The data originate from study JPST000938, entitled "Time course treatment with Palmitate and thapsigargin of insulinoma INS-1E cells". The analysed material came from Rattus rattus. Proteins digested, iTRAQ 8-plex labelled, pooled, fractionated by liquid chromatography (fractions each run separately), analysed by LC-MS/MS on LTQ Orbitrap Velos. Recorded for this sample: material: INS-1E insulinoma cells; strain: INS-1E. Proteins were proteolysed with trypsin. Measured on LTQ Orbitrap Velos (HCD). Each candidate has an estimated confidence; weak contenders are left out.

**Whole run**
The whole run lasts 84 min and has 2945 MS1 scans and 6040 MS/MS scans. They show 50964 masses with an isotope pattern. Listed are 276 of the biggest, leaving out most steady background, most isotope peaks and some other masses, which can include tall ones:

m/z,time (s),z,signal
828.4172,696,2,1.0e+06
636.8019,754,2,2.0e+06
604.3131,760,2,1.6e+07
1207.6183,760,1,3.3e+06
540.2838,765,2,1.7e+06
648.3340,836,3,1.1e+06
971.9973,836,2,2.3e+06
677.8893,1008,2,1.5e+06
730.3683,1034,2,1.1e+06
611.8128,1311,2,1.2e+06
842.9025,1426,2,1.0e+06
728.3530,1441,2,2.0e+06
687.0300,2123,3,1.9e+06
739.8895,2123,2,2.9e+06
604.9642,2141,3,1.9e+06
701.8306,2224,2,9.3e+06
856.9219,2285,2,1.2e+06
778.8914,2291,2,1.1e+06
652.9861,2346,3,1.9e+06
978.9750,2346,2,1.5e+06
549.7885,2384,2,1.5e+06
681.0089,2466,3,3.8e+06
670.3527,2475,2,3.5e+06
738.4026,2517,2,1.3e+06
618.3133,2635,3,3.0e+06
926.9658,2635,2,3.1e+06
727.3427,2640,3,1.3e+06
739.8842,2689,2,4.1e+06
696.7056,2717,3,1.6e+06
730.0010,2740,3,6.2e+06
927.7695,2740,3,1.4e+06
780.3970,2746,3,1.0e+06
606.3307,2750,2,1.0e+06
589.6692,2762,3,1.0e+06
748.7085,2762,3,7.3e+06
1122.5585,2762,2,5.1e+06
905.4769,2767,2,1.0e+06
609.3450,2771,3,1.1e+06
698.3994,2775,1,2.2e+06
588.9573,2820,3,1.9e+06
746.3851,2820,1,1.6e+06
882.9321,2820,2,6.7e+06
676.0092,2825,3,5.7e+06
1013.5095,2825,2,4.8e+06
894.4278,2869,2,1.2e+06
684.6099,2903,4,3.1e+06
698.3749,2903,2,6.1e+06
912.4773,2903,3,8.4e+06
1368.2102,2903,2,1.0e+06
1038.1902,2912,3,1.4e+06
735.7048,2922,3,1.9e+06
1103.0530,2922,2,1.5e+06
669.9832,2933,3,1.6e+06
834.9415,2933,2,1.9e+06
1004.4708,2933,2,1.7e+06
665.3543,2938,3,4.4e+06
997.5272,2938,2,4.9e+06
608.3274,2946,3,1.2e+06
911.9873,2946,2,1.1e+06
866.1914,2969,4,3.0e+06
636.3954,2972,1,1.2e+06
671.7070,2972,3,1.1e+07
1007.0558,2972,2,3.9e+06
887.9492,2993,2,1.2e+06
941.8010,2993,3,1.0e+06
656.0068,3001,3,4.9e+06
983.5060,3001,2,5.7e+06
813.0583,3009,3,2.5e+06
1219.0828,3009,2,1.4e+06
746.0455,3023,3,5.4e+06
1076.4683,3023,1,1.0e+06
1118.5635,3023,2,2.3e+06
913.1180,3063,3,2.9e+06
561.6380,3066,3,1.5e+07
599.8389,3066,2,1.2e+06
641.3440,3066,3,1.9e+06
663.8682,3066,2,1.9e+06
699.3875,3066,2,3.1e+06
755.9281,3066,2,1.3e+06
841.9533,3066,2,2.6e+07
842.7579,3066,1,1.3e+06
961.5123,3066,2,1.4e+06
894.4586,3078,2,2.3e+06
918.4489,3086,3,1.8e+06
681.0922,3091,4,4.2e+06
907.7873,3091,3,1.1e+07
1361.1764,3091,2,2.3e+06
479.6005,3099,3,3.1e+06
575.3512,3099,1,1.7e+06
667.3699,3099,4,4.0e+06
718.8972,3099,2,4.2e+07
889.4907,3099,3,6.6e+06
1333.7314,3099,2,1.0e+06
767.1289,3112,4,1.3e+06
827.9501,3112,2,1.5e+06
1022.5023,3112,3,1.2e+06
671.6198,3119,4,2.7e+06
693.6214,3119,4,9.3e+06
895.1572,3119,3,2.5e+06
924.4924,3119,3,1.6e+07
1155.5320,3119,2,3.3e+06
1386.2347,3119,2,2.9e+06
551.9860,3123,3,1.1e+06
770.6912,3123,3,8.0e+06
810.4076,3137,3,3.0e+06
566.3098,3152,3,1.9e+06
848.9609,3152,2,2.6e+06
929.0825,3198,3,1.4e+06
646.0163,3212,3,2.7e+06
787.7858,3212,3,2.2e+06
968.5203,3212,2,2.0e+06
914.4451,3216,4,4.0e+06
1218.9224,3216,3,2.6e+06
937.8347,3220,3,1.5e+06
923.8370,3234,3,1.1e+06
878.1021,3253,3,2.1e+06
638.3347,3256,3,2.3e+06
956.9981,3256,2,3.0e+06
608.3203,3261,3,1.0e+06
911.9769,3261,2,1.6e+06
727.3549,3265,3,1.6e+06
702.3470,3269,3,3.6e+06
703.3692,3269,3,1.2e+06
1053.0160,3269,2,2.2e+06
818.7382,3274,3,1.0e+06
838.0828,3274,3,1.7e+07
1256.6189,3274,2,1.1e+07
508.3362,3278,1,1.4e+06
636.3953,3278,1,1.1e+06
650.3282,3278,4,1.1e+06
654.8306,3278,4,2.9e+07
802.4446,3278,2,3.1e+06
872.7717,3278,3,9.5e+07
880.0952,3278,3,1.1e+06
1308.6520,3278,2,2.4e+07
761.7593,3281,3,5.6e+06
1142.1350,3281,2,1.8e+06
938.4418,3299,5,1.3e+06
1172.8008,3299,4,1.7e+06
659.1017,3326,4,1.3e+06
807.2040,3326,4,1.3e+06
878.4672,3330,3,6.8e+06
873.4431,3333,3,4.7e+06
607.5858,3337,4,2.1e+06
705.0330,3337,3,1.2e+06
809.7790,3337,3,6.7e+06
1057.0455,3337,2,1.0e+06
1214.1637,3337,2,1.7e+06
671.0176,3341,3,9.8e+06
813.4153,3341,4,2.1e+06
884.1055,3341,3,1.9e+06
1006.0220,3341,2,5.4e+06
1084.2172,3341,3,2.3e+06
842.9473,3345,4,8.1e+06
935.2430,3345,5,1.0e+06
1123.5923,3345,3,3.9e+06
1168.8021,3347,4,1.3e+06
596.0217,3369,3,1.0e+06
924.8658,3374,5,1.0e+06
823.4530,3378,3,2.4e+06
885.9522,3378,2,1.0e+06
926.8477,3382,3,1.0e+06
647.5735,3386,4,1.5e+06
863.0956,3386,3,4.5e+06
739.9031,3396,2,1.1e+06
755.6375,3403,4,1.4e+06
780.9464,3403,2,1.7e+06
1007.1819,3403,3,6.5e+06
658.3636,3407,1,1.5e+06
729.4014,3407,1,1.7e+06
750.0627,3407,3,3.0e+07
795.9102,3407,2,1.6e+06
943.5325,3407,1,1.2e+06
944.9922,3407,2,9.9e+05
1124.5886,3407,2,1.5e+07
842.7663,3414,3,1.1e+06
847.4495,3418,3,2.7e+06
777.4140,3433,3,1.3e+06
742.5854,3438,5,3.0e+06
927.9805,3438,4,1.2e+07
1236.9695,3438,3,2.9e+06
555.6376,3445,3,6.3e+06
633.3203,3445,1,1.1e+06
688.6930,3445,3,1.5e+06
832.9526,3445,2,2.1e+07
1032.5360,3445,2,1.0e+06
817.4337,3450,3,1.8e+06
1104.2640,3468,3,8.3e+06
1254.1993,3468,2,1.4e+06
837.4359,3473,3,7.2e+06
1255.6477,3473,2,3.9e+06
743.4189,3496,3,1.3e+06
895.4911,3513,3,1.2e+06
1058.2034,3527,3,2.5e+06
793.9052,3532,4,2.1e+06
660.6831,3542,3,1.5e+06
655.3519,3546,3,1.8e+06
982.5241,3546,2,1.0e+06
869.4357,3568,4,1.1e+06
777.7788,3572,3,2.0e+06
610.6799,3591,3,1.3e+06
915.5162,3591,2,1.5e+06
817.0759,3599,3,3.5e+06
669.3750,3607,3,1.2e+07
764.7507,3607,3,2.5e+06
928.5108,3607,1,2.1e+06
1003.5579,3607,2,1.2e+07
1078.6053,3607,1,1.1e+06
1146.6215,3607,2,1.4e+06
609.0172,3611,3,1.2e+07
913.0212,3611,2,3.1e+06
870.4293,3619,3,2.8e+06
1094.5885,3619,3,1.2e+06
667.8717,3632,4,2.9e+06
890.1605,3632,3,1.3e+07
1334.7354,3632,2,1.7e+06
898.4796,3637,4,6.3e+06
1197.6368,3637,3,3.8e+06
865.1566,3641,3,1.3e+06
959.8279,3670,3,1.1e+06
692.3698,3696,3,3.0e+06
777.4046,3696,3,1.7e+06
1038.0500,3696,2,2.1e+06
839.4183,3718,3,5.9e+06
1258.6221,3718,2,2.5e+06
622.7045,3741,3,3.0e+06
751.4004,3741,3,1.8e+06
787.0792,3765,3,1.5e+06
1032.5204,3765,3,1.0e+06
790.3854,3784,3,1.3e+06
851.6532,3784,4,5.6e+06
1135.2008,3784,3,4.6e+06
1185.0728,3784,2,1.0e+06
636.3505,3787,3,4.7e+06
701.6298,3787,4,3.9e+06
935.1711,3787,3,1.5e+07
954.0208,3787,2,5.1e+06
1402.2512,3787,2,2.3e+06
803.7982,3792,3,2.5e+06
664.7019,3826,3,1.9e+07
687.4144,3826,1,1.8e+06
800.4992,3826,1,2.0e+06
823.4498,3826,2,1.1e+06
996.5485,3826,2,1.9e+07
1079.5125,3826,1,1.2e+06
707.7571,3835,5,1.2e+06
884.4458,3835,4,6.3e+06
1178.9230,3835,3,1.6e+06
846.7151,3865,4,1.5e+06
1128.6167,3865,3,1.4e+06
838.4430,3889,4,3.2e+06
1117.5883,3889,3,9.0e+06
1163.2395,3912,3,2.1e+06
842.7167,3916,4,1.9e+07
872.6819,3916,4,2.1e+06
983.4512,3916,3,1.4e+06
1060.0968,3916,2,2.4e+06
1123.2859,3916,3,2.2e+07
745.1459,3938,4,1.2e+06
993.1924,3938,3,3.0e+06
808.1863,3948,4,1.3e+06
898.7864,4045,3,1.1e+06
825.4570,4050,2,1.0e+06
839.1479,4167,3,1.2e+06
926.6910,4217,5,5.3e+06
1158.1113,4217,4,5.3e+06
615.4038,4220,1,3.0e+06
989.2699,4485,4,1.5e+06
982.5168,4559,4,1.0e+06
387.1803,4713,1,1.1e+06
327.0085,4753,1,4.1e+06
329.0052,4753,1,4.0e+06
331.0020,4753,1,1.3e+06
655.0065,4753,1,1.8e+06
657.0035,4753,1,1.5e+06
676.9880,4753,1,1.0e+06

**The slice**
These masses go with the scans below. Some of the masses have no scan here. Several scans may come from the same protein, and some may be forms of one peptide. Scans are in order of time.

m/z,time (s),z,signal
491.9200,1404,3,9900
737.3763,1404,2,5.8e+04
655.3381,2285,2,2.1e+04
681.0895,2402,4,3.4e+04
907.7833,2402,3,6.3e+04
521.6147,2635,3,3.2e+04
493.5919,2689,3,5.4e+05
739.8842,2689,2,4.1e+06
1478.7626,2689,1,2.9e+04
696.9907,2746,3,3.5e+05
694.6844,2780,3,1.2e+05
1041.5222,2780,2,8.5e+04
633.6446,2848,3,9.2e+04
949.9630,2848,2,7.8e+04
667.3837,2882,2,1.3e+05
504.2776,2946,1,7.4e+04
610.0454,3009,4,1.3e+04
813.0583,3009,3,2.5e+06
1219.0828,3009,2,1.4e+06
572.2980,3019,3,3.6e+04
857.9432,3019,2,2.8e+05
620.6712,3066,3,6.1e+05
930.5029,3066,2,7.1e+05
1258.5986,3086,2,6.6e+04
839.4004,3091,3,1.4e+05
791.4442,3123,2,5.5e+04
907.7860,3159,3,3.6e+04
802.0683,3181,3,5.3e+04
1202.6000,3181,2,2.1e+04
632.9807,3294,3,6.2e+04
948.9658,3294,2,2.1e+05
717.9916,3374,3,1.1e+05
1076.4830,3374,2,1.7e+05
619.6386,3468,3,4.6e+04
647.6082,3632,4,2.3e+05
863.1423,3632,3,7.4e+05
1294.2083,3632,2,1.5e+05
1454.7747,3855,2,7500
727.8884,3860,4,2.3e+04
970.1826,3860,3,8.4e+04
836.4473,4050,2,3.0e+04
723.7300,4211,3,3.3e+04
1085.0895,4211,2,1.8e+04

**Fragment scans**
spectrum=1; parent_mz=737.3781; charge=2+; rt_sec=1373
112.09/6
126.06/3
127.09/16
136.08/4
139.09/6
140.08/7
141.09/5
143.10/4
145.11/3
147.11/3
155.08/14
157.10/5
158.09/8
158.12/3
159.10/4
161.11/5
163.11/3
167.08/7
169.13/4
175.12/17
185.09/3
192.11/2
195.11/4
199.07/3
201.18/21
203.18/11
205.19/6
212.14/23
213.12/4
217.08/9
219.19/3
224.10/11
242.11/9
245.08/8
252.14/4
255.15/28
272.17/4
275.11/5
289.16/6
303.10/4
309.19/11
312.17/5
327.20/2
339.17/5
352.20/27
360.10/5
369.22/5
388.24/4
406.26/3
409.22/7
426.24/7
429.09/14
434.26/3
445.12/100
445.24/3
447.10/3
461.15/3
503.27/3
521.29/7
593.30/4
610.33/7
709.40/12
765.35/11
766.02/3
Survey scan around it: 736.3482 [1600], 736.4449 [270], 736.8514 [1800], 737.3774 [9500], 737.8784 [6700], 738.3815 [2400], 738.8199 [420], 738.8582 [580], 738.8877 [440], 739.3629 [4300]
Plausible peptides:
#1 [iTRAQ8plex]-TDEDVPSGPPR - 99%
From: Receptor-type tyrosine-protein phosphatase F (Ptprf, Q64604, Rattus norvegicus)
Peak assignments:
175.12: y1+
272.17: y2+
369.22: y3+
426.24: y4+
610.33: y6+
709.40: y7+
406.26: b1+
521.29: b2+
765.35: b4+
158.09: y1-NH3+
255.15: y2-NH3+
352.20: y3-NH3+
409.22: y4-NH3+
593.30: y6-NH3+
503.27: b2-H2O+
224.10: PSG-H2O internal
242.11: PSG internal
252.14: GPP internal
339.17: PSGP internal
360.10: DED internal
112.09: imm. R-NH3

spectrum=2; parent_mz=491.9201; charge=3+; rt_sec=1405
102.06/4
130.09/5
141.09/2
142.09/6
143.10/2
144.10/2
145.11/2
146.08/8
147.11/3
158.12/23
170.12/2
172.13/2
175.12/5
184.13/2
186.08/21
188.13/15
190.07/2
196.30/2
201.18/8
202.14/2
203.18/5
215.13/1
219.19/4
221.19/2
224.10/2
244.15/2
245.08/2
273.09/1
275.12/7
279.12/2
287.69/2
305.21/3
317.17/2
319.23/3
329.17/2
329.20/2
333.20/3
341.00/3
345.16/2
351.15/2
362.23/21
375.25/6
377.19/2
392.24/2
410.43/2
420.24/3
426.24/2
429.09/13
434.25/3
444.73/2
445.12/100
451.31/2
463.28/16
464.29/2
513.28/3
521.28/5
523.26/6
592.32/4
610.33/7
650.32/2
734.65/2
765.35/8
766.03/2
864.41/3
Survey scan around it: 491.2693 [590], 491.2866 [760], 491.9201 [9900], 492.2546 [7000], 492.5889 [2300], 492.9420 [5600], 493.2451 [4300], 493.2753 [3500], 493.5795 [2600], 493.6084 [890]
Same neutral mass as scan 1, in a different charge state. The peaks in common include scan 1's b2+, b4+, y1+, y4+ and y6+.
Plausible peptides:
#1 [iTRAQ8plex]-TDEDVPSGPPR - 90%
From: Receptor-type tyrosine-protein phosphatase F (Ptprf, Q64604, Rattus norvegicus)
Peak assignments:
175.12: y1+
426.24: y4+
513.28: y5+
610.33: y6+
521.28: b2+
650.32: b3+
765.35: b4+
864.41: b5+
592.32: y6-H2O+
102.06: imm. E
305.21: whole tag

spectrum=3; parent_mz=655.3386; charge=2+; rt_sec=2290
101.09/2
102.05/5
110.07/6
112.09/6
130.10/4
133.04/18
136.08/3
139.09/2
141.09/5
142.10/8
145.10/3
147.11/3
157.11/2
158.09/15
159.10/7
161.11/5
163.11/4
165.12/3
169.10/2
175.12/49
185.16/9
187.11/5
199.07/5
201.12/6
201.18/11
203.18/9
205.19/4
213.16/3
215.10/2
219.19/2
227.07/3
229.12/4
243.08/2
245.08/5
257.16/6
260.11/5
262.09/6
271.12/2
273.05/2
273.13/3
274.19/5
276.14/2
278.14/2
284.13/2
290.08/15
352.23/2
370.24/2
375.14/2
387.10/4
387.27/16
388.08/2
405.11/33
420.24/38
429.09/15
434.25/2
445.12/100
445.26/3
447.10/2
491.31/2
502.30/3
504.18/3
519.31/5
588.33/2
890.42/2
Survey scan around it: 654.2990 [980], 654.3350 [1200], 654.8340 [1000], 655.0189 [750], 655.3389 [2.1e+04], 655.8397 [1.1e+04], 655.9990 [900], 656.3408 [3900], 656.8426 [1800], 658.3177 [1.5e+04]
Plausible peptides:
#1 [iTRAQ8plex]-DVC[Carbamidomethyl]EDLVR - 99%
From: DNA-directed RNA polymerase subunit beta (Polr3b, A0ABK0L8N3, Rattus norvegicus)
Peak assignments:
175.12: y1+
274.19: y2+
387.27: y3+
502.30: y4+
890.42: y7+
420.24: b1+
519.31: b2+
157.11: y1-H2O+
158.09: y1-NH3+
257.16: y2-NH3+
370.24: y3-NH3+
491.31: a2+
387.10: C[Carbamidomethyl]ED-H2O internal
405.11: C[Carbamidomethyl]ED internal
504.18: VC[Carbamidomethyl]ED internal
102.05: imm. E
112.09: imm. R-NH3
133.04: imm. C(cam)

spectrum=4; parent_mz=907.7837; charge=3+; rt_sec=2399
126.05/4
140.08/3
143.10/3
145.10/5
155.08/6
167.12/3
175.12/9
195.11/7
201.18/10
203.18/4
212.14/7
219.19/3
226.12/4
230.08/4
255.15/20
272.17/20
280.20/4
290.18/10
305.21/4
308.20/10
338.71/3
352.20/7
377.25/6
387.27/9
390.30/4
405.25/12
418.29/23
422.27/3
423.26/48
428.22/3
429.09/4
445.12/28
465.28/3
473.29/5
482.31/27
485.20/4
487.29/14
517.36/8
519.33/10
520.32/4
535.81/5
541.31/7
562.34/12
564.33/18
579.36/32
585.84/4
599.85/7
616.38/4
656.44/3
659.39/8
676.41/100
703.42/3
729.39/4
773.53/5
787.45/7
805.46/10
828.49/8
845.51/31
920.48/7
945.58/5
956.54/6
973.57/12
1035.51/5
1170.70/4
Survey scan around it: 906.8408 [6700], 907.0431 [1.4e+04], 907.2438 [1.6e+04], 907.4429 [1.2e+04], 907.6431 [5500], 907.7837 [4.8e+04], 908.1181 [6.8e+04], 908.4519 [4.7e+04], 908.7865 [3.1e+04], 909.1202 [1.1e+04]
Plausible peptides:
#1 [iTRAQ8plex]-IVRGDQPGASGDNDDDEPPPLPR - 99%
From: Membrane-associated progesterone receptor component 1 (Pgrmc1, P70580, Rattus norvegicus)
Peak assignments:
175.12: y1+
272.17: y2+
482.31: y4+
579.36: y5+
290.18: y5++
676.41: y6+
338.71: y6++
805.46: y7+
920.48: y8+
1035.51: y9+
418.29: b1+
517.36: b2+
845.51: b5+
423.26: b5++
973.57: b6+
487.29: b6++
535.81: b7++
564.33: b8++
599.85: b9++
729.39: b12++
255.15: y2-NH3+
465.28: y4-NH3+
562.34: y5-NH3+
659.39: y6-NH3+
787.45: y7-H2O+
656.44: b3-NH3+
828.49: b5-NH3+
956.54: b6-NH3+
390.30: a1+
945.58: a6+
155.08: PG internal
167.12: PP-CO internal
195.11: PP internal
226.12: QP internal
230.08: DN internal
308.20: PPL internal
405.25: PPPL internal
428.22: VRGD internal
485.20: PGASGD internal
305.21: whole tag

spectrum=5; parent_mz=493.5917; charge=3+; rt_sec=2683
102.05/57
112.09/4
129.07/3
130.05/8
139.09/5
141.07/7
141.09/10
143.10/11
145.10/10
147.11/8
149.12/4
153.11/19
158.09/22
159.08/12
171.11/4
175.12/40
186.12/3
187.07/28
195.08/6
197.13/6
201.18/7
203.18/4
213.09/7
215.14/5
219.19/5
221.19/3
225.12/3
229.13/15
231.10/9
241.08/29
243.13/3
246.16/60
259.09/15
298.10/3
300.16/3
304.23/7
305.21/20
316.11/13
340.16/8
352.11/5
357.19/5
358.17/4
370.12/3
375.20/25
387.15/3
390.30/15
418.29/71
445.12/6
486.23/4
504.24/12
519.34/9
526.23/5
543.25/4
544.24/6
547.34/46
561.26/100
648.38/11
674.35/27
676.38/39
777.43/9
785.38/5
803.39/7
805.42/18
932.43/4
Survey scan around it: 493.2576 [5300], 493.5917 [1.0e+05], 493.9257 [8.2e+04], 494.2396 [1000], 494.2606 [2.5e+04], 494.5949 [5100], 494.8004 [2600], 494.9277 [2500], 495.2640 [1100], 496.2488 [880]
Plausible peptides:
#1 [iTRAQ8plex]-IEEELGEEAR - 99%
From: Gamma-enolase (Eno2, P07323, Rattus norvegicus)
Peak assignments:
175.12: y1+
246.16: y2+
375.20: y3+
504.24: y4+
561.26: y5+
674.35: y6+
803.39: y7+
932.43: y8+
418.29: b1+
547.34: b2+
676.38: b3+
805.42: b4+
158.09: y1-NH3+
229.13: y2-NH3+
357.19: y3-H2O+
358.17: y3-NH3+
486.23: y4-H2O+
543.25: y5-H2O+
544.24: y5-NH3+
785.38: y7-H2O+
390.30: a1+
519.34: a2+
648.38: a3+
777.43: a4+
159.08: GE-CO internal
171.11: LG internal
187.07: GE internal
215.14: EL-CO internal
225.12: EL-H2O internal
231.10: EE-CO internal
241.08: EE-H2O internal
243.13: EL internal
259.09: EE internal
298.10: GEE-H2O internal
300.16: ELG internal
316.11: GEE internal
387.15: GEEA internal
102.05: imm. E
112.09: imm. R-NH3
305.21: whole tag

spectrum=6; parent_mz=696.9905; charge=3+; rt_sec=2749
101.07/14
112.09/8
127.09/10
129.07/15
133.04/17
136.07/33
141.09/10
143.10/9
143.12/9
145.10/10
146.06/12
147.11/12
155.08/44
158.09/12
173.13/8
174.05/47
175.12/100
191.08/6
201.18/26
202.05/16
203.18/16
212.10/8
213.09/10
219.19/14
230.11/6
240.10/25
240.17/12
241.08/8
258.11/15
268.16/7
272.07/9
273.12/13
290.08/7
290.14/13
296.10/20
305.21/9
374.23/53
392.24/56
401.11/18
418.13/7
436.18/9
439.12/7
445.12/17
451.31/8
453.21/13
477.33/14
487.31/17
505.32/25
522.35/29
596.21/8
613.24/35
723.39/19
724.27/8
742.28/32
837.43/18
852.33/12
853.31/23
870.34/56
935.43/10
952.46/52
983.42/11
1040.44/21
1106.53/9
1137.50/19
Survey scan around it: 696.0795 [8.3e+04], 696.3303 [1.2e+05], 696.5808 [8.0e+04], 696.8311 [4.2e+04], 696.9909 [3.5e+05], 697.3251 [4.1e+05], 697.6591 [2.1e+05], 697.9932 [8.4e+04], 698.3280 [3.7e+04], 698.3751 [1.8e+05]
Plausible peptides: no reliable match

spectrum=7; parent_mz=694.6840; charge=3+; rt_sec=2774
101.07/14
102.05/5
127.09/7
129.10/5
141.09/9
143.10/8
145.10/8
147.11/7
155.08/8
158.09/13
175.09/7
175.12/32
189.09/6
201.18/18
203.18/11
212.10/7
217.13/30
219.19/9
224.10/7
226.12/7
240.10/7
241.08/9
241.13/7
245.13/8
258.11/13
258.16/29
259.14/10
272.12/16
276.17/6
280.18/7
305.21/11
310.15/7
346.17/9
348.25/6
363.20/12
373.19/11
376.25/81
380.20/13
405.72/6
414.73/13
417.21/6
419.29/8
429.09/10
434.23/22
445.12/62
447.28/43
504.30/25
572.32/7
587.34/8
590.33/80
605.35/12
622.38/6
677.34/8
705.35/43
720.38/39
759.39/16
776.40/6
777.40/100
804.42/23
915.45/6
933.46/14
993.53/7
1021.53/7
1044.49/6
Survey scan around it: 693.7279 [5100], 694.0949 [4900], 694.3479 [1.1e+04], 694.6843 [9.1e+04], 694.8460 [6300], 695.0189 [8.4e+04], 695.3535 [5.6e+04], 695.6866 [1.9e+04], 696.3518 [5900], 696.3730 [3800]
Plausible peptides:
#1 [iTRAQ8plex]-AAGTDGPFQEVDGVASTR - 99%
From: Receptor-type tyrosine-protein phosphatase F (Ptprf, Q64604, Rattus norvegicus)
Peak assignments:
175.12: y1+
276.17: y2+
363.20: y3+
434.23: y4+
590.33: y6+
705.35: y7+
804.42: y8+
933.46: y9+
376.25: b1+
447.28: b2+
504.30: b3+
605.35: b4+
720.38: b5+
777.40: b6+
1021.53: b8+
158.09: y1-NH3+
258.16: y2-H2O+
259.14: y2-NH3+
346.17: y3-NH3+
417.21: y4-NH3+
572.32: y6-H2O+
915.45: y9-H2O+
1044.49: y10-NH3+
587.34: b4-H2O+
759.39: b6-H2O+
348.25: a1+
419.29: a2+
993.53: a8+
127.09: GP-CO internal
155.08: GP internal
189.09: ST internal
217.13: PF-CO internal
240.10: QE-H2O internal
245.13: PF internal
258.11: QE internal
272.12: VDG internal
373.19: PFQ internal
101.07: imm. Q
102.05: imm. E
305.21: whole tag

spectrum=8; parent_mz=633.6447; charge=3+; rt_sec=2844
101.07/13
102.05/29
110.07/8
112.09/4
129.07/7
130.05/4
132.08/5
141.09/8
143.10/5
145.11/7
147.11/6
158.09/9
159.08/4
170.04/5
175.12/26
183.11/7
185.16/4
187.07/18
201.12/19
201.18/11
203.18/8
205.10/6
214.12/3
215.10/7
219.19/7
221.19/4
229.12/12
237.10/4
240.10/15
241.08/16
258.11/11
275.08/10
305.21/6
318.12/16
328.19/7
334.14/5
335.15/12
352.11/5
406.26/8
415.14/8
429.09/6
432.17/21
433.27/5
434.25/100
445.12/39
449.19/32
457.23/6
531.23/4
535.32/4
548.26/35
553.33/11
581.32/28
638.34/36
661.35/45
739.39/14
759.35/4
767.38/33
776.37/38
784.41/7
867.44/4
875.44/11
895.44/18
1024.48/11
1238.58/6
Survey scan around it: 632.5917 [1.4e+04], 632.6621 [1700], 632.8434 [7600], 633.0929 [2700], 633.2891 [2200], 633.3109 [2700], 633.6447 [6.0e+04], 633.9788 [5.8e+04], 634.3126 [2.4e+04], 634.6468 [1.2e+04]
Plausible peptides:
#1 [iTRAQ8plex]-EFGEQEVDLVNC[Carbamidomethyl]R - 99%
From: Lysine-specific demethylase 3A (Kdm3a, Q63679, Rattus norvegicus)
Peak assignments:
175.12: y1+
335.15: y2+
449.19: y3+
548.26: y4+
661.35: y5+
776.37: y6+
875.44: y7+
434.25: b1+
581.32: b2+
638.34: b3+
767.38: b4+
895.44: b5+
1024.48: b6+
1238.58: b8+
158.09: y1-NH3+
318.12: y2-NH3+
432.17: y3-NH3+
531.23: y4-NH3+
759.35: y6-NH3+
406.26: a1+
553.33: a2+
739.39: a4+
867.44: a5+
159.08: GE-CO internal
187.07: GE internal
201.12: EV-CO internal
205.10: FG internal
214.12: VN internal
215.10: VD internal
229.12: EV internal
240.10: EQ-H2O internal
258.11: EQ internal
275.08: NC[Carbamidomethyl] internal
328.19: VDL internal
334.14: FGE internal
457.23: EVDL internal
101.07: imm. Q
102.05: imm. E
112.09: imm. R-NH3
305.21: whole tag

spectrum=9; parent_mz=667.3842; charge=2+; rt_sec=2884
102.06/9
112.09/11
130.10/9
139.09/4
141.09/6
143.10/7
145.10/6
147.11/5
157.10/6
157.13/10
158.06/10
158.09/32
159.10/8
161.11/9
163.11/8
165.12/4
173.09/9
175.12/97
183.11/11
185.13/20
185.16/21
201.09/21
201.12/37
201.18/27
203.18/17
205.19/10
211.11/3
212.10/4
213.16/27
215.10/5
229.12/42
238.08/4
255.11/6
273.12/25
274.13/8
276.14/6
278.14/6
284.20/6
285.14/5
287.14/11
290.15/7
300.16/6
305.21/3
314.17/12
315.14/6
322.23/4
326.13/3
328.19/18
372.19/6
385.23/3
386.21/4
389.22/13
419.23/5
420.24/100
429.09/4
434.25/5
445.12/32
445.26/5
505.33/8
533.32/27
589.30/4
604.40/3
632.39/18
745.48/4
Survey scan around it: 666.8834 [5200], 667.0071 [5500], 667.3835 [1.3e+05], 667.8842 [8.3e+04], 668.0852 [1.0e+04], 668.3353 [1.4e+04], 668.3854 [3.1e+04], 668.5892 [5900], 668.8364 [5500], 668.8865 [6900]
Plausible peptides:
#1 [iTRAQ8plex]-DIVLAEVDR - 99%
From: Ribosome binding factor A (Rbfa, D3ZT82, Rattus norvegicus)
Peak assignments:
175.12: y1+
290.15: y2+
389.22: y3+
589.30: y5+
420.24: b1+
533.32: b2+
632.39: b3+
745.48: b4+
158.09: y1-NH3+
273.12: y2-NH3+
372.19: y3-NH3+
505.33: a2+
604.40: a3+
284.20: VLA internal
300.16: AEV internal
314.17: LAE internal
102.06: imm. E
112.09: imm. R-NH3
305.21: whole tag

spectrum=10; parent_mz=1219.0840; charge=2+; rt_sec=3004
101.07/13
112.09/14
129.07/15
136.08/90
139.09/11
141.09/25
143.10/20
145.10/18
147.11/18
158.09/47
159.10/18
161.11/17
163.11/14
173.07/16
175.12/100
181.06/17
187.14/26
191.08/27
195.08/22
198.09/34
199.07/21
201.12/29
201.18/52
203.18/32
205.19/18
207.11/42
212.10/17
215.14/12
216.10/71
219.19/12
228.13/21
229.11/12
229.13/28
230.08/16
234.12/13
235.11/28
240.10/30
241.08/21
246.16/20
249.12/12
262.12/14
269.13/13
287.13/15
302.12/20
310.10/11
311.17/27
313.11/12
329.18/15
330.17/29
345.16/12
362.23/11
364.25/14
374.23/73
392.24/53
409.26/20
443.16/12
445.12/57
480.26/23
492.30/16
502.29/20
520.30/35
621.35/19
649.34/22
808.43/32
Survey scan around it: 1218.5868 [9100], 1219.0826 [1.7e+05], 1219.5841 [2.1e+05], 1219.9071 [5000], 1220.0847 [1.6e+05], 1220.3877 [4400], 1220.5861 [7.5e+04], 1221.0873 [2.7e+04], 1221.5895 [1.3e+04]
Plausible peptides:
#1 [iTRAQ8plex]-SQEQM[Oxidation]DNFTLDINTAYAR - 90%
From: MICOS complex subunit Mic60 (Immt, Q3KR86, Rattus norvegicus)
Peak assignments:
175.12: y1+
246.16: y2+
480.26: y4+
808.43: y7+
392.24: b1+
520.30: b2+
649.34: b3+
158.09: y1-NH3+
229.13: y2-NH3+
502.29: b2-H2O+
364.25: a1+
492.30: a2+
621.35: a3+
269.13: NTA-H2O internal
287.13: NTA internal
311.17: INT-H2O internal
329.18: INT internal
330.17: TLD internal
101.07: imm. Q
112.09: imm. R-NH3
136.08: imm. Y

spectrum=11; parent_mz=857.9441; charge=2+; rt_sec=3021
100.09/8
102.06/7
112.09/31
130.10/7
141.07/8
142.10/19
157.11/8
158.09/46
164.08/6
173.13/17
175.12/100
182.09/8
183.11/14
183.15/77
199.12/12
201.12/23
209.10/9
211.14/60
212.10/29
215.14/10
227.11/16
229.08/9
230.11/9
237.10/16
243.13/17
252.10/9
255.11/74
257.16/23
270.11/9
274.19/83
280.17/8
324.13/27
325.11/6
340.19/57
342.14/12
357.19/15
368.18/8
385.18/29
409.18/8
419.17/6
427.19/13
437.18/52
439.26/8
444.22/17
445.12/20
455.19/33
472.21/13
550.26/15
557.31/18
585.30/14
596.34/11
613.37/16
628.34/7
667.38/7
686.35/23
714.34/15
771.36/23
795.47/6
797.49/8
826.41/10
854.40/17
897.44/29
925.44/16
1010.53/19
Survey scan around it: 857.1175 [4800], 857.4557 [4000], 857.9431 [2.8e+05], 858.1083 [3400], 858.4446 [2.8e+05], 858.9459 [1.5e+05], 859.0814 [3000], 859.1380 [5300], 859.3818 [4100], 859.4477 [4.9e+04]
Plausible peptides:
#1 [Acetyl]-ADRSLEGM[Oxidation]ALPLEVR - 99%
From: Disco-interacting protein 2 homolog C (Dip2c, D3ZZB0, Rattus norvegicus)
Peak assignments:
175.12: y1+
274.19: y2+
613.37: y5+
797.49: y7+
229.08: b2+
385.18: b3+
472.21: b4+
585.30: b5+
714.34: b6+
771.36: b7+
157.11: y1-H2O+
158.09: y1-NH3+
257.16: y2-NH3+
596.34: y5-NH3+
455.19: b4-NH3+
854.40: b8-CH4SO+
925.44: b9-CH4SO+
357.19: a3+
444.22: a4+
557.31: a5+
686.35: a6+
340.19: PLE internal
439.26: PLEV internal
102.06: imm. E
112.09: imm. R-NH3

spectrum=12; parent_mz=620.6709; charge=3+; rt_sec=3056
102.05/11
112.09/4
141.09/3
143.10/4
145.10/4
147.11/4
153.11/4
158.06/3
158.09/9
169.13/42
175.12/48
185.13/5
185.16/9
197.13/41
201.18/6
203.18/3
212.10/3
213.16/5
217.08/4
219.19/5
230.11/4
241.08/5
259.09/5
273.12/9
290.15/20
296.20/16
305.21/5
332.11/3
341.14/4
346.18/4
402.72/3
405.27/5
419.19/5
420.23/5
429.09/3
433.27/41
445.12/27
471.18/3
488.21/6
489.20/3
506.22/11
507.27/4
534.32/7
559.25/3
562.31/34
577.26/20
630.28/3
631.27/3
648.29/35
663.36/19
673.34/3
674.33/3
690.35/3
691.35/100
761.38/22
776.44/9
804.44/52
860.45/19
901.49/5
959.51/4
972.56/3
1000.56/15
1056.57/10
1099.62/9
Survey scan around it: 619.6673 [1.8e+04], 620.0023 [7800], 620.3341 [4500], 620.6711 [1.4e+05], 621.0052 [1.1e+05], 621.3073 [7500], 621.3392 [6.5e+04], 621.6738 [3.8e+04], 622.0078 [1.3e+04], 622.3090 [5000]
Plausible peptides:
#1 [iTRAQ8plex]-QEEIPVVIAASEDR - 99%
From: Glycosyltransferase 8 domain-containing protein 1 (Glt8d1, Q6AYF6, Rattus norvegicus)
Peak assignments:
175.12: y1+
290.15: y2+
419.19: y3+
506.22: y4+
577.26: y5+
648.29: y6+
761.38: y7+
860.45: y8+
959.51: y9+
1056.57: y10+
433.27: b1+
562.31: b2+
691.35: b3+
804.44: b4+
901.49: b5+
1000.56: b6+
1099.62: b7+
158.09: y1-NH3+
273.12: y2-NH3+
488.21: y4-H2O+
489.20: y4-NH3+
630.28: y6-H2O+
673.34: b3-H2O+
674.33: b3-NH3+
405.27: a1+
534.32: a2+
663.36: a3+
776.44: a4+
972.56: a6+
169.13: PV-CO internal
185.13: IA internal
185.16: VI-CO internal
197.13: PV internal
212.10: AAS-H2O internal
213.16: VI internal
217.08: SE internal
230.11: AAS internal
241.08: EE-H2O internal
259.09: EE internal
296.20: PVV internal
332.11: SED internal
102.05: imm. E
112.09: imm. R-NH3
305.21: whole tag

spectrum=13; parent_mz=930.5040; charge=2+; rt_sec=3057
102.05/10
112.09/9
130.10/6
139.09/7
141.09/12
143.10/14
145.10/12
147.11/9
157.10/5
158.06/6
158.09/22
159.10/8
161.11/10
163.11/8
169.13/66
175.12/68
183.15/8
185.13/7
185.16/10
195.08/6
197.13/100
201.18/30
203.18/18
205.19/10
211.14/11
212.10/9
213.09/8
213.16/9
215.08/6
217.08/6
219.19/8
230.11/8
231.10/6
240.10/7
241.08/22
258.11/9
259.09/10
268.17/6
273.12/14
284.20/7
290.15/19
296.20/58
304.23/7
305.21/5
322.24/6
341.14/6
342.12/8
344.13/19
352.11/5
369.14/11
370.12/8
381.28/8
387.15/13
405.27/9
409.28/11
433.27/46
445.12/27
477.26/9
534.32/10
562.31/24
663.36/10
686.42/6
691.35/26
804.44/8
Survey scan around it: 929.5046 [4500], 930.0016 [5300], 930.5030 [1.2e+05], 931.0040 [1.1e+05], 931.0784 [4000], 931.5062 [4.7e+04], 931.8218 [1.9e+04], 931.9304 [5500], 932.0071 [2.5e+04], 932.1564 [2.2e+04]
Same neutral mass as scan 12, in a different charge state and at about the same time. Shared peaks include that scan's b1+, b2+, b3+, b4+, y1+ and y2+.
Plausible peptides:
#1 [iTRAQ8plex]-QEEIPVVIAASEDR - 90%
From: Glycosyltransferase 8 domain-containing protein 1 (Glt8d1, Q6AYF6, Rattus norvegicus)
Peak assignments:
175.12: y1+
290.15: y2+
433.27: b1+
562.31: b2+
691.35: b3+
804.44: b4+
158.09: y1-NH3+
273.12: y2-NH3+
405.27: a1+
534.32: a2+
663.36: a3+
212.10: AAS-H2O internal
230.11: AAS internal
284.20: VIA internal
296.20: PVV internal
409.28: IPVV internal
102.05: imm. E
112.09: imm. R-NH3
305.21: whole tag

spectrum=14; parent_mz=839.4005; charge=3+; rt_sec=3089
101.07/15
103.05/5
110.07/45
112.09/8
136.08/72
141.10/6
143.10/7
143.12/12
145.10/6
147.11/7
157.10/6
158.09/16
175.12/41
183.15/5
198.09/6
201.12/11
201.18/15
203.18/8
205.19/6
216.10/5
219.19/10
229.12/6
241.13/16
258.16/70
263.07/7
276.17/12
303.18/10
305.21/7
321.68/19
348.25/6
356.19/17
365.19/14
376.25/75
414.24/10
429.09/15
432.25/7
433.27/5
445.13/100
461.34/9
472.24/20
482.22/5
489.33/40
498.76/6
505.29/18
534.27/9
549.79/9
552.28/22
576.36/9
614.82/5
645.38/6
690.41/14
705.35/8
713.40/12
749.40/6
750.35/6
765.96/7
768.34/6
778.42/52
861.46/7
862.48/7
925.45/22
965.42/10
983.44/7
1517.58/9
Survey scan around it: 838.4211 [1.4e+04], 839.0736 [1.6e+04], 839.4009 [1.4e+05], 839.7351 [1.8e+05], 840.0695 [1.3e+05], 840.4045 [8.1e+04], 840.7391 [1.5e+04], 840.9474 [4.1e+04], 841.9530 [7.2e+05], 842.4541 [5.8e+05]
Plausible peptides:
#1 [iTRAQ8plex]-AISSDM[Oxidation]YFGIQSQTDFETR - 99%
From: ADP-ribosylation factor GTPase-activating protein 3 (Arfgap3, Q4KLN7, Rattus norvegicus)
Peak assignments:
175.12: y1+
276.17: y2+
552.28: y4+
768.34: y6+
983.44: y8+
376.25: b1+
489.33: b2+
576.36: b3+
778.42: b5+
925.45: b6+
158.09: y1-NH3+
258.16: y2-H2O+
534.27: y4-H2O+
750.35: y6-H2O+
965.42: y8-H2O+
645.38: b4-H2O+
861.46: b6-CH4SO+
348.25: a1+
461.34: a2+
198.09: QS-H2O internal
201.12: IS internal
216.10: QS internal
263.07: DM[Oxidation] internal
101.07: imm. Q
112.09: imm. R-NH3
136.08: imm. Y
305.21: whole tag

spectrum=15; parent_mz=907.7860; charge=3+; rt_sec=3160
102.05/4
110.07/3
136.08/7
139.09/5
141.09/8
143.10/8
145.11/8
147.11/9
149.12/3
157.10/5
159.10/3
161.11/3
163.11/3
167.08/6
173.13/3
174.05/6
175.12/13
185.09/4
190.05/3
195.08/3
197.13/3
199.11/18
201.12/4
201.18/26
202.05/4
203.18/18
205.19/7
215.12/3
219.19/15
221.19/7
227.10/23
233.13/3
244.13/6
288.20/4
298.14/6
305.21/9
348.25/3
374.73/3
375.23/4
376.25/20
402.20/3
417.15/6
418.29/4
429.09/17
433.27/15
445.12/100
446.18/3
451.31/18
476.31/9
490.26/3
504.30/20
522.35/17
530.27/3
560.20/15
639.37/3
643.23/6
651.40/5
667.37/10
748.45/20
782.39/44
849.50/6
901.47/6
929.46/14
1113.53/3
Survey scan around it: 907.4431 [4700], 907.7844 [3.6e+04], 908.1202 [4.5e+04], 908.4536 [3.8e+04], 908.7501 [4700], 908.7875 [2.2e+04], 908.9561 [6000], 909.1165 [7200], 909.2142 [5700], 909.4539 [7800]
Plausible peptides: unidentified

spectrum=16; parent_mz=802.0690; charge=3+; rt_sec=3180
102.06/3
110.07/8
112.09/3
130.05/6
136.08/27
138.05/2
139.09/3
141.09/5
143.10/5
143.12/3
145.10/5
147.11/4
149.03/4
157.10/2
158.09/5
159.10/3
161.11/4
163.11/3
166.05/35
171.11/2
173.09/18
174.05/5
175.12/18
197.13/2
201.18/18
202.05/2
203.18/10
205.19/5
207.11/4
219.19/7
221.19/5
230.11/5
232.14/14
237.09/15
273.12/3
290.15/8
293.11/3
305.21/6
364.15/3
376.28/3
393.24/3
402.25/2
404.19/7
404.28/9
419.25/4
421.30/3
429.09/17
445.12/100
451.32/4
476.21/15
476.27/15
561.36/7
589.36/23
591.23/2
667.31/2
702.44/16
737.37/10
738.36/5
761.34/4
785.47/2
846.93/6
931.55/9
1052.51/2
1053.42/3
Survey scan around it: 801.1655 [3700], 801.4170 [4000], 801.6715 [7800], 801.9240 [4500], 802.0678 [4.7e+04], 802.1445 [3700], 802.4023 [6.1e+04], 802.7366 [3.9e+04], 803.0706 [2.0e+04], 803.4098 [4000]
Plausible peptides:
#1 [iTRAQ8plex]-NGIITQYSVAYEAVDGEDR - 99%
From: Receptor-type tyrosine-protein phosphatase F (Ptprf, Q64604, Rattus norvegicus)
Peak assignments:
175.12: y1+
290.15: y2+
476.21: y4+
591.23: y5+
761.34: y7+
1053.42: y9+
419.25: b1+
476.27: b2+
589.36: b3+
702.44: b4+
931.55: b6+
158.09: y1-NH3+
273.12: y2-NH3+
785.47: b5-H2O+
561.36: a3+
364.15: AYE internal
102.06: imm. E
112.09: imm. R-NH3
136.08: imm. Y
305.21: whole tag

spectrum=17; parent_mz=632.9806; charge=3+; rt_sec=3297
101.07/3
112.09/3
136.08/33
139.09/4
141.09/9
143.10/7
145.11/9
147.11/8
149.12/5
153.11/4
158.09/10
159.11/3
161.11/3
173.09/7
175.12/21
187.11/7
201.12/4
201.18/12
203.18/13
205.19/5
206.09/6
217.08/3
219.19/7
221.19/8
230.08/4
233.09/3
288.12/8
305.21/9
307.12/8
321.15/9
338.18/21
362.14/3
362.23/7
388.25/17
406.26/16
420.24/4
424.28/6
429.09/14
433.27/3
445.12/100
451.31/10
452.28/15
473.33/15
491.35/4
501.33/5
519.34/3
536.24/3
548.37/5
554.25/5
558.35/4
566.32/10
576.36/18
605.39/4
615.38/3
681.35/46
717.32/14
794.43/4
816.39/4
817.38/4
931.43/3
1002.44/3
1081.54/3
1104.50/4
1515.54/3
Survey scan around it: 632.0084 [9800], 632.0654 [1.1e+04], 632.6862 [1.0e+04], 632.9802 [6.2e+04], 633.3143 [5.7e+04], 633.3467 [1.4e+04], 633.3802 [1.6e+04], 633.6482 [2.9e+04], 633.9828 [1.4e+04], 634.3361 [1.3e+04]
Plausible peptides:
#1 [iTRAQ8plex]-FNDITADVYSEYR - 99%
From: Transmembrane anterior posterior transformation 1 (Tapt1, A0A8I6A632, Rattus norvegicus)
Peak assignments:
175.12: y1+
338.18: y2+
554.25: y4+
717.32: y5+
816.39: y6+
1002.44: y8+
452.28: b1+
566.32: b2+
681.35: b3+
794.43: b4+
1081.54: b7+
158.09: y1-NH3+
321.15: y2-NH3+
536.24: y4-H2O+
424.28: a1+
288.12: TAD internal
112.09: imm. R-NH3
136.08: imm. Y
305.21: whole tag

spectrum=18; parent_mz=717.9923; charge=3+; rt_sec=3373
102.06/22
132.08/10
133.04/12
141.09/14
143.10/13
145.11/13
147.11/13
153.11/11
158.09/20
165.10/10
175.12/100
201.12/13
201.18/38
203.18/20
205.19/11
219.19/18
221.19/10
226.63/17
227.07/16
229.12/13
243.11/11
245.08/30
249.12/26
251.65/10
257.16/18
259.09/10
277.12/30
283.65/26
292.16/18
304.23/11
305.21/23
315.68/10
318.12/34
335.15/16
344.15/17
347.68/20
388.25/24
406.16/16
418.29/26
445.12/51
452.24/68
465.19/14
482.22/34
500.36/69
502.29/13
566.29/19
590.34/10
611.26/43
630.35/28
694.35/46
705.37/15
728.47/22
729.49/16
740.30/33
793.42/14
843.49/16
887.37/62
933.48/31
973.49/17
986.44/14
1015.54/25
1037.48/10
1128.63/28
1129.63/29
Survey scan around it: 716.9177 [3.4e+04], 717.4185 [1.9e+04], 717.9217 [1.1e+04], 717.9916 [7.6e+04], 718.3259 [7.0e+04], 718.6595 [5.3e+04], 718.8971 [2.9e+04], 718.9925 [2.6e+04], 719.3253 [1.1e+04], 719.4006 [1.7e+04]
Plausible peptides:
#1 [iTRAQ8plex]-M[Oxidation]NQVEDEVFEEFC[Carbamidomethyl]R - 99%
From: Structural maintenance of chromosomes protein 1A (Smc1a, Q9Z1M9, Rattus norvegicus)
Peak assignments:
175.12: y1+
335.15: y2+
482.22: y3+
611.26: y4+
740.30: y5+
887.37: y6+
986.44: y7+
452.24: b1+
566.29: b2+
694.35: b3+
793.42: b4+
1037.48: b6+
158.09: y1-NH3+
318.12: y2-NH3+
465.19: y3-NH3+
502.29: b2-CH4SO+
630.35: b3-CH4SO+
973.49: b6-CH4SO+
344.15: VED internal
406.16: FEE internal
102.06: imm. E
133.04: imm. C(cam)
305.21: whole tag

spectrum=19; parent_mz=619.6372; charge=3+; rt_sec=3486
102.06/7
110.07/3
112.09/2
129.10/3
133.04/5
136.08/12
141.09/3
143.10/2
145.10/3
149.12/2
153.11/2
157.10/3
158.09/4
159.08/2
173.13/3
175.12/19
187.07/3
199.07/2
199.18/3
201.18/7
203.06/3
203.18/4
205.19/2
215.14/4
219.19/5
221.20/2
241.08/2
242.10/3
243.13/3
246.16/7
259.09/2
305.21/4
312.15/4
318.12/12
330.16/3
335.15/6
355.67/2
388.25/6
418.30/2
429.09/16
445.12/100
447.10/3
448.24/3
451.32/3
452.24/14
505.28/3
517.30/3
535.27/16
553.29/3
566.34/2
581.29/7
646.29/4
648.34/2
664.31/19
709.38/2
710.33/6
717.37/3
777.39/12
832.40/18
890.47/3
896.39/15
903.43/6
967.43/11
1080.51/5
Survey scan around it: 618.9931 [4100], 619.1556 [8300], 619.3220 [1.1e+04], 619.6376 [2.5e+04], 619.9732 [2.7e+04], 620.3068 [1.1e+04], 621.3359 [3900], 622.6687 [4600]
Plausible peptides:
#1 [iTRAQ8plex]-M[Oxidation]EEADALIESLC[Carbamidomethyl]R - 99%
From: 26S proteasome non-ATPase regulatory subunit 1 (Psmd1, O88761, Rattus norvegicus)
Peak assignments:
175.12: y1+
335.15: y2+
448.24: y3+
535.27: y4+
664.31: y5+
777.39: y6+
890.47: y7+
452.24: b1+
581.29: b2+
710.33: b3+
896.39: b5+
967.43: b6+
1080.51: b7+
158.09: y1-NH3+
318.12: y2-NH3+
646.29: y5-H2O+
517.30: b2-CH4SO+
717.37: b4-CH4SO+
832.40: b5-CH4SO+
903.43: b6-CH4SO+
553.29: a2+
312.15: IES-H2O internal
330.16: IES internal
102.06: imm. E
112.09: imm. R-NH3
133.04: imm. C(cam)
305.21: whole tag

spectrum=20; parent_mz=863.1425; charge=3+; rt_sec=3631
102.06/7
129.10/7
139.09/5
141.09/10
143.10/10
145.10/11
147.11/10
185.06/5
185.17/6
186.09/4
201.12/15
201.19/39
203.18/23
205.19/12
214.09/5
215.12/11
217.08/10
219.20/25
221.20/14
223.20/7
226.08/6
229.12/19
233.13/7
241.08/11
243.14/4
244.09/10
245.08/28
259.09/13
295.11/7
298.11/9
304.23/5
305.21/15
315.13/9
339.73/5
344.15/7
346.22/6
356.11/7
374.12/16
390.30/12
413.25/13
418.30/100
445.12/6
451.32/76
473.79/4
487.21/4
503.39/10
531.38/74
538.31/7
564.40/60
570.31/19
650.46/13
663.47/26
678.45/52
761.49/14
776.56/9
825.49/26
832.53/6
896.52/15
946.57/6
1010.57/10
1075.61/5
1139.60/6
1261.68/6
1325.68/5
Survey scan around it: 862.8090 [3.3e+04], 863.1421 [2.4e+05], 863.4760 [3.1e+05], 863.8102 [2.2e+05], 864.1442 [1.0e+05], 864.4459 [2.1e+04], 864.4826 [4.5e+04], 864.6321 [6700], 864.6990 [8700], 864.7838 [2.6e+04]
Plausible peptides:
#1 [iTRAQ8plex]-LLFM[Oxidation]ANEADLDEELVIK[iTRAQ8plex] - 99%
From: Translation initiation factor eIF2B subunit gamma (Eif2b3, P70541, Rattus norvegicus)
Peak assignments:
451.32: y1+
564.40: y2+
663.47: y3+
776.56: y4+
418.30: b1+
531.38: b2+
678.45: b3+
825.49: b4+
896.52: b5+
1010.57: b6+
1139.60: b7+
1325.68: b9+
761.49: b4-CH4SO+
832.53: b5-CH4SO+
946.57: b6-CH4SO+
1075.61: b7-CH4SO+
1261.68: b9-CH4SO+
390.30: a1+
503.39: a2+
650.46: a3+
186.09: AN internal
201.12: DL-CO internal
217.08: DE-CO internal
226.08: NE-H2O internal
229.12: DL internal
241.08: EE-H2O internal
243.14: EL internal
244.09: NE internal
245.08: DE internal
259.09: EE internal
295.11: FM[Oxidation] internal
315.13: ANE internal
344.15: DLD internal
356.11: DEE-H2O internal
374.12: DEE internal
487.21: LDEE internal
102.06: imm. E
305.21: whole tag

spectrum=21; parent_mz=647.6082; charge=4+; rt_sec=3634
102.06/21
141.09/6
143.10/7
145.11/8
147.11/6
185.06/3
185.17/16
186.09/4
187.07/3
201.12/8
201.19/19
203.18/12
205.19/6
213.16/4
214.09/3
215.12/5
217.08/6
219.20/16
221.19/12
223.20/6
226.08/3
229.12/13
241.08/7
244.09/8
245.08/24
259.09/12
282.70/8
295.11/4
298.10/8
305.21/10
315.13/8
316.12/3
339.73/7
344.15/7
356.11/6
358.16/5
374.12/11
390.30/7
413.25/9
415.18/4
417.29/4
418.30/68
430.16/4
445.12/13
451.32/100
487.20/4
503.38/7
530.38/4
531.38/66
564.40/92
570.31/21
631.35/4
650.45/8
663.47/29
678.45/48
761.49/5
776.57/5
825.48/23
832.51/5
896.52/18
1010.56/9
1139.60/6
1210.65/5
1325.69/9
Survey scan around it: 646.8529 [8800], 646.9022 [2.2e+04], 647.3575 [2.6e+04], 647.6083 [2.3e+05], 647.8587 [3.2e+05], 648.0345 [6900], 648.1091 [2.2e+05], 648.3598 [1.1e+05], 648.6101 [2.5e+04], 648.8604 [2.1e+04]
Same neutral mass as scan 20, in a different charge state and at about the same time. The peaks in common include that scan's b3+, b4+, b5+, b6+, b7+, y1+, y2+ and y3+.
Plausible peptides:
#1 [iTRAQ8plex]-LLFM[Oxidation]ANEADLDEELVIK[iTRAQ8plex] - 99%
From: Translation initiation factor eIF2B subunit gamma (Eif2b3, P70541, Rattus norvegicus)
Peak assignments:
451.32: y1+
564.40: y2+
282.70: y2++
663.47: y3+
418.30: b1+
531.38: b2+
678.45: b3+
825.48: b4+
896.52: b5+
1010.56: b6+
1139.60: b7+
1210.65: b8+
761.49: b4-CH4SO+
832.51: b5-CH4SO+
390.30: a1+
503.38: a2+
650.45: a3+
185.17: LV-CO internal
186.09: AN internal
187.07: AD internal
201.12: DL-CO internal
213.16: LV internal
217.08: DE-CO internal
226.08: NE-H2O internal
229.12: DL internal
241.08: EE-H2O internal
244.09: NE internal
245.08: DE internal
259.09: EE internal
295.11: FM[Oxidation] internal
298.10: EAD-H2O internal
315.13: ANE internal
316.12: EAD internal
344.15: DLD internal
356.11: DEE-H2O internal
358.16: LDE internal
374.12: DEE internal
415.18: ADLD internal
430.16: NEAD internal
487.20: LDEE internal
102.06: imm. E
305.21: whole tag

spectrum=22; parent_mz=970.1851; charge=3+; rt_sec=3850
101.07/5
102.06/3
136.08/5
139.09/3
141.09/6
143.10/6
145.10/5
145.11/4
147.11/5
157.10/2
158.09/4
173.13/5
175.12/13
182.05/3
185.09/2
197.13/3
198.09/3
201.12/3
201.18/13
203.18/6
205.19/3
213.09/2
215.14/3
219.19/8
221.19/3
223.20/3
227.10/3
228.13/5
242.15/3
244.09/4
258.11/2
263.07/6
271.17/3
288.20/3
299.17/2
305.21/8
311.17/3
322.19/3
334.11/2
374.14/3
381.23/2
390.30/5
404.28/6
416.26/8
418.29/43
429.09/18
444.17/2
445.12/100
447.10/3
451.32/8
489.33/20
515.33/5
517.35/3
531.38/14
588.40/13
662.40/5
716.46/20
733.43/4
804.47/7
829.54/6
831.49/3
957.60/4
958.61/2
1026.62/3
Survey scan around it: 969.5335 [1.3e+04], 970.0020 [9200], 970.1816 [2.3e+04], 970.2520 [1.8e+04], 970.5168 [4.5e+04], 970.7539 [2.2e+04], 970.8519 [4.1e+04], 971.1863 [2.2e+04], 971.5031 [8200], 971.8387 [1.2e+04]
Plausible peptides:
#1 [iTRAQ8plex]-IAVQLQSIEADM[Oxidation]LDQEAAFVQIR - 99%
From: Golgin A3 (Golga3, D3ZLD5, Rattus norvegicus)
Peak assignments:
175.12: y1+
288.20: y2+
416.26: y3+
515.33: y4+
662.40: y5+
733.43: y6+
804.47: y7+
418.29: b1+
489.33: b2+
588.40: b3+
716.46: b4+
829.54: b5+
957.60: b6+
158.09: y1-NH3+
271.17: y2-NH3+
1026.62: b7-H2O+
390.30: a1+
299.17: AVQ internal
334.11: ADM[Oxidation] internal
444.17: DQEA internal
101.07: imm. Q
102.06: imm. E
305.21: whole tag
958.61: b6+ isotope

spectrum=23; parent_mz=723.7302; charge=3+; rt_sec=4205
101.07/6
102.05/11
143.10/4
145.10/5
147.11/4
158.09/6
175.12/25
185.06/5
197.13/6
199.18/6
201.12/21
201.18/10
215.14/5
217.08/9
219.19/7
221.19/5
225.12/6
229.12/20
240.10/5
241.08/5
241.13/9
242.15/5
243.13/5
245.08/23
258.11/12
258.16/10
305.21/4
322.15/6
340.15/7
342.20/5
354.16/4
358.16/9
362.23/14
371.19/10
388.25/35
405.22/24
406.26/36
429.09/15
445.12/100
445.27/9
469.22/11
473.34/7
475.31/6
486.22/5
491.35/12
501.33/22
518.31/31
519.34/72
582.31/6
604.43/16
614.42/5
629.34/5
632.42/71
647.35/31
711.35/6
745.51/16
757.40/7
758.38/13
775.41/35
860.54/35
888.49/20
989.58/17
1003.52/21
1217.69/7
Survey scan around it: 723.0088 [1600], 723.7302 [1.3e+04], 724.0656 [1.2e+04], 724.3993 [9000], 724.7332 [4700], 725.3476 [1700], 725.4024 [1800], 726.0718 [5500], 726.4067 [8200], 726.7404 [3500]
Plausible peptides:
#1 [iTRAQ8plex]-TLLLDELDIQELFM[Oxidation]R - 99%
From: Similar to erythroid differentiation-related factor 1 (Predicted), isoform CRA_a (Edrf1, A6HX20, Rattus norvegicus)
Peak assignments:
175.12: y1+
322.15: y2+
469.22: y3+
582.31: y4+
711.35: y5+
406.26: b1+
519.34: b2+
632.42: b3+
745.51: b4+
860.54: b5+
989.58: b6+
1217.69: b8+
158.09: y1-NH3+
258.16: y2-CH4SO+
405.22: y3-CH4SO+
518.31: y4-CH4SO+
647.35: y5-CH4SO+
775.41: y6-CH4SO+
888.49: y7-CH4SO+
1003.52: y8-CH4SO+
501.33: b2-H2O+
614.42: b3-H2O+
491.35: a2+
604.43: a3+
340.15: LDE-H2O internal
342.20: LLD internal
358.16: LDE internal
371.19: IQE internal
486.22: DIQE internal
101.07: imm. Q
102.05: imm. E
305.21: whole tag

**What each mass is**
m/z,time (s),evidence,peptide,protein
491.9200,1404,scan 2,[iTRAQ8plex]-TDEDVPSGPPR,Ptprf
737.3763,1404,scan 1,[iTRAQ8plex]-TDEDVPSGPPR,Ptprf
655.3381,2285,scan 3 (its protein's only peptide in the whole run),[iTRAQ8plex]-DVC[Carbamidomethyl]EDLVR,Polr3b (rests on one peptide)
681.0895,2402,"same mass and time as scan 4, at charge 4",[iTRAQ8plex]-IVRGDQPGASGDNDDDEPPPLPR,Pgrmc1
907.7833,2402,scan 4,[iTRAQ8plex]-IVRGDQPGASGDNDDDEPPPLPR,Pgrmc1
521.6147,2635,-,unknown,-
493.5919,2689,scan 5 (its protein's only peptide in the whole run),[iTRAQ8plex]-IEEELGEEAR,Eno2 (rests on one peptide)
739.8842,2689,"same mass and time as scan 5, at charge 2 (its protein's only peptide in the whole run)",[iTRAQ8plex]-IEEELGEEAR,Eno2 (rests on one peptide)
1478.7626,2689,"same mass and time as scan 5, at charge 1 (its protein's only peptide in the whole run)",[iTRAQ8plex]-IEEELGEEAR,Eno2 (rests on one peptide)
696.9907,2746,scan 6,unknown,-
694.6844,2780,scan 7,[iTRAQ8plex]-AAGTDGPFQEVDGVASTR,Ptprf
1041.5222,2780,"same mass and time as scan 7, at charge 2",[iTRAQ8plex]-AAGTDGPFQEVDGVASTR,Ptprf
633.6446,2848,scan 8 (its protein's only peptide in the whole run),[iTRAQ8plex]-EFGEQEVDLVNC[Carbamidomethyl]R,Kdm3a (rests on one peptide)
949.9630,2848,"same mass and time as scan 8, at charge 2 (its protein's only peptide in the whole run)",[iTRAQ8plex]-EFGEQEVDLVNC[Carbamidomethyl]R,Kdm3a (rests on one peptide)
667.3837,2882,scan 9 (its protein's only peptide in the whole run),[iTRAQ8plex]-DIVLAEVDR,Rbfa (rests on one peptide)
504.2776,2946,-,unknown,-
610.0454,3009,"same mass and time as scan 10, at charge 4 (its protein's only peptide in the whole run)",[iTRAQ8plex]-SQEQM[Oxidation]DNFTLDINTAYAR,Immt (rests on one peptide)
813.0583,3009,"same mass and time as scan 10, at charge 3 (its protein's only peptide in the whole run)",[iTRAQ8plex]-SQEQM[Oxidation]DNFTLDINTAYAR,Immt (rests on one peptide)
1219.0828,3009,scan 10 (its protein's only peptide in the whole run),[iTRAQ8plex]-SQEQM[Oxidation]DNFTLDINTAYAR,Immt (rests on one peptide)
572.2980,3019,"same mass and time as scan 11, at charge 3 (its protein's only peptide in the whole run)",[Acetyl]-ADRSLEGM[Oxidation]ALPLEVR,Dip2c (rests on one peptide)
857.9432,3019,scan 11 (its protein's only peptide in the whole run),[Acetyl]-ADRSLEGM[Oxidation]ALPLEVR,Dip2c (rests on one peptide)
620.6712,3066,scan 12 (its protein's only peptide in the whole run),[iTRAQ8plex]-QEEIPVVIAASEDR,Glt8d1 (rests on one peptide)
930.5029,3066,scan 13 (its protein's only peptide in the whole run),[iTRAQ8plex]-QEEIPVVIAASEDR,Glt8d1 (rests on one peptide)
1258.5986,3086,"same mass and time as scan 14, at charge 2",[iTRAQ8plex]-AISSDM[Oxidation]YFGIQSQTDFETR,Arfgap3
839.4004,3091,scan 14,[iTRAQ8plex]-AISSDM[Oxidation]YFGIQSQTDFETR,Arfgap3
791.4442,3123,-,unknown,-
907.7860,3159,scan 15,unknown,-
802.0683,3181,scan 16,[iTRAQ8plex]-NGIITQYSVAYEAVDGEDR,Ptprf
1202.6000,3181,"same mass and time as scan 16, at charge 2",[iTRAQ8plex]-NGIITQYSVAYEAVDGEDR,Ptprf
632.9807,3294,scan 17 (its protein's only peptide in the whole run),[iTRAQ8plex]-FNDITADVYSEYR,Tapt1 (rests on one peptide)
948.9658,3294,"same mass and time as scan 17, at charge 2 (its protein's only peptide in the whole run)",[iTRAQ8plex]-FNDITADVYSEYR,Tapt1 (rests on one peptide)
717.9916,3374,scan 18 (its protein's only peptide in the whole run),[iTRAQ8plex]-M[Oxidation]NQVEDEVFEEFC[Carbamidomethyl]R,Smc1a (rests on one peptide)
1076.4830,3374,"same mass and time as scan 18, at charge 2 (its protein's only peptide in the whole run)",[iTRAQ8plex]-M[Oxidation]NQVEDEVFEEFC[Carbamidomethyl]R,Smc1a (rests on one peptide)
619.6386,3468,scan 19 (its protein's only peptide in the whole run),[iTRAQ8plex]-M[Oxidation]EEADALIESLC[Carbamidomethyl]R,Psmd1 (rests on one peptide)
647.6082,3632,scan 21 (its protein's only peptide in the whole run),[iTRAQ8plex]-LLFM[Oxidation]ANEADLDEELVIK[iTRAQ8plex],Eif2b3 (rests on one peptide)
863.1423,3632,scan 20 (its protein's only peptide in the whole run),[iTRAQ8plex]-LLFM[Oxidation]ANEADLDEELVIK[iTRAQ8plex],Eif2b3 (rests on one peptide)
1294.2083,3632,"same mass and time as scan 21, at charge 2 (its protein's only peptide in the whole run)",[iTRAQ8plex]-LLFM[Oxidation]ANEADLDEELVIK[iTRAQ8plex],Eif2b3 (rests on one peptide)
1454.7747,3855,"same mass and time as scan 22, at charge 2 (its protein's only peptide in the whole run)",[iTRAQ8plex]-IAVQLQSIEADM[Oxidation]LDQEAAFVQIR,Golga3 (rests on one peptide)
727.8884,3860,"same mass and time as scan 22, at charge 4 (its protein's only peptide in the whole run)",[iTRAQ8plex]-IAVQLQSIEADM[Oxidation]LDQEAAFVQIR,Golga3 (rests on one peptide)
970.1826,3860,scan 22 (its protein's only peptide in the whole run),[iTRAQ8plex]-IAVQLQSIEADM[Oxidation]LDQEAAFVQIR,Golga3 (rests on one peptide)
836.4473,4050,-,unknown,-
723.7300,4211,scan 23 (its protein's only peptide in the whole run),[iTRAQ8plex]-TLLLDELDIQELFM[Oxidation]R,Edrf1 (rests on one peptide)
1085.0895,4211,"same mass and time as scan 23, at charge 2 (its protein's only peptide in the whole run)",[iTRAQ8plex]-TLLLDELDIQELFM[Oxidation]R,Edrf1 (rests on one peptide)

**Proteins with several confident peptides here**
- Scans 1, 2, 7 and 16: 3 peptides of Receptor-type tyrosine-protein phosphatase F (Ptprf, Q64604, Rattus norvegicus). These scans cover residues 356-373, 636-654 and 703-713 of its 1898 residues.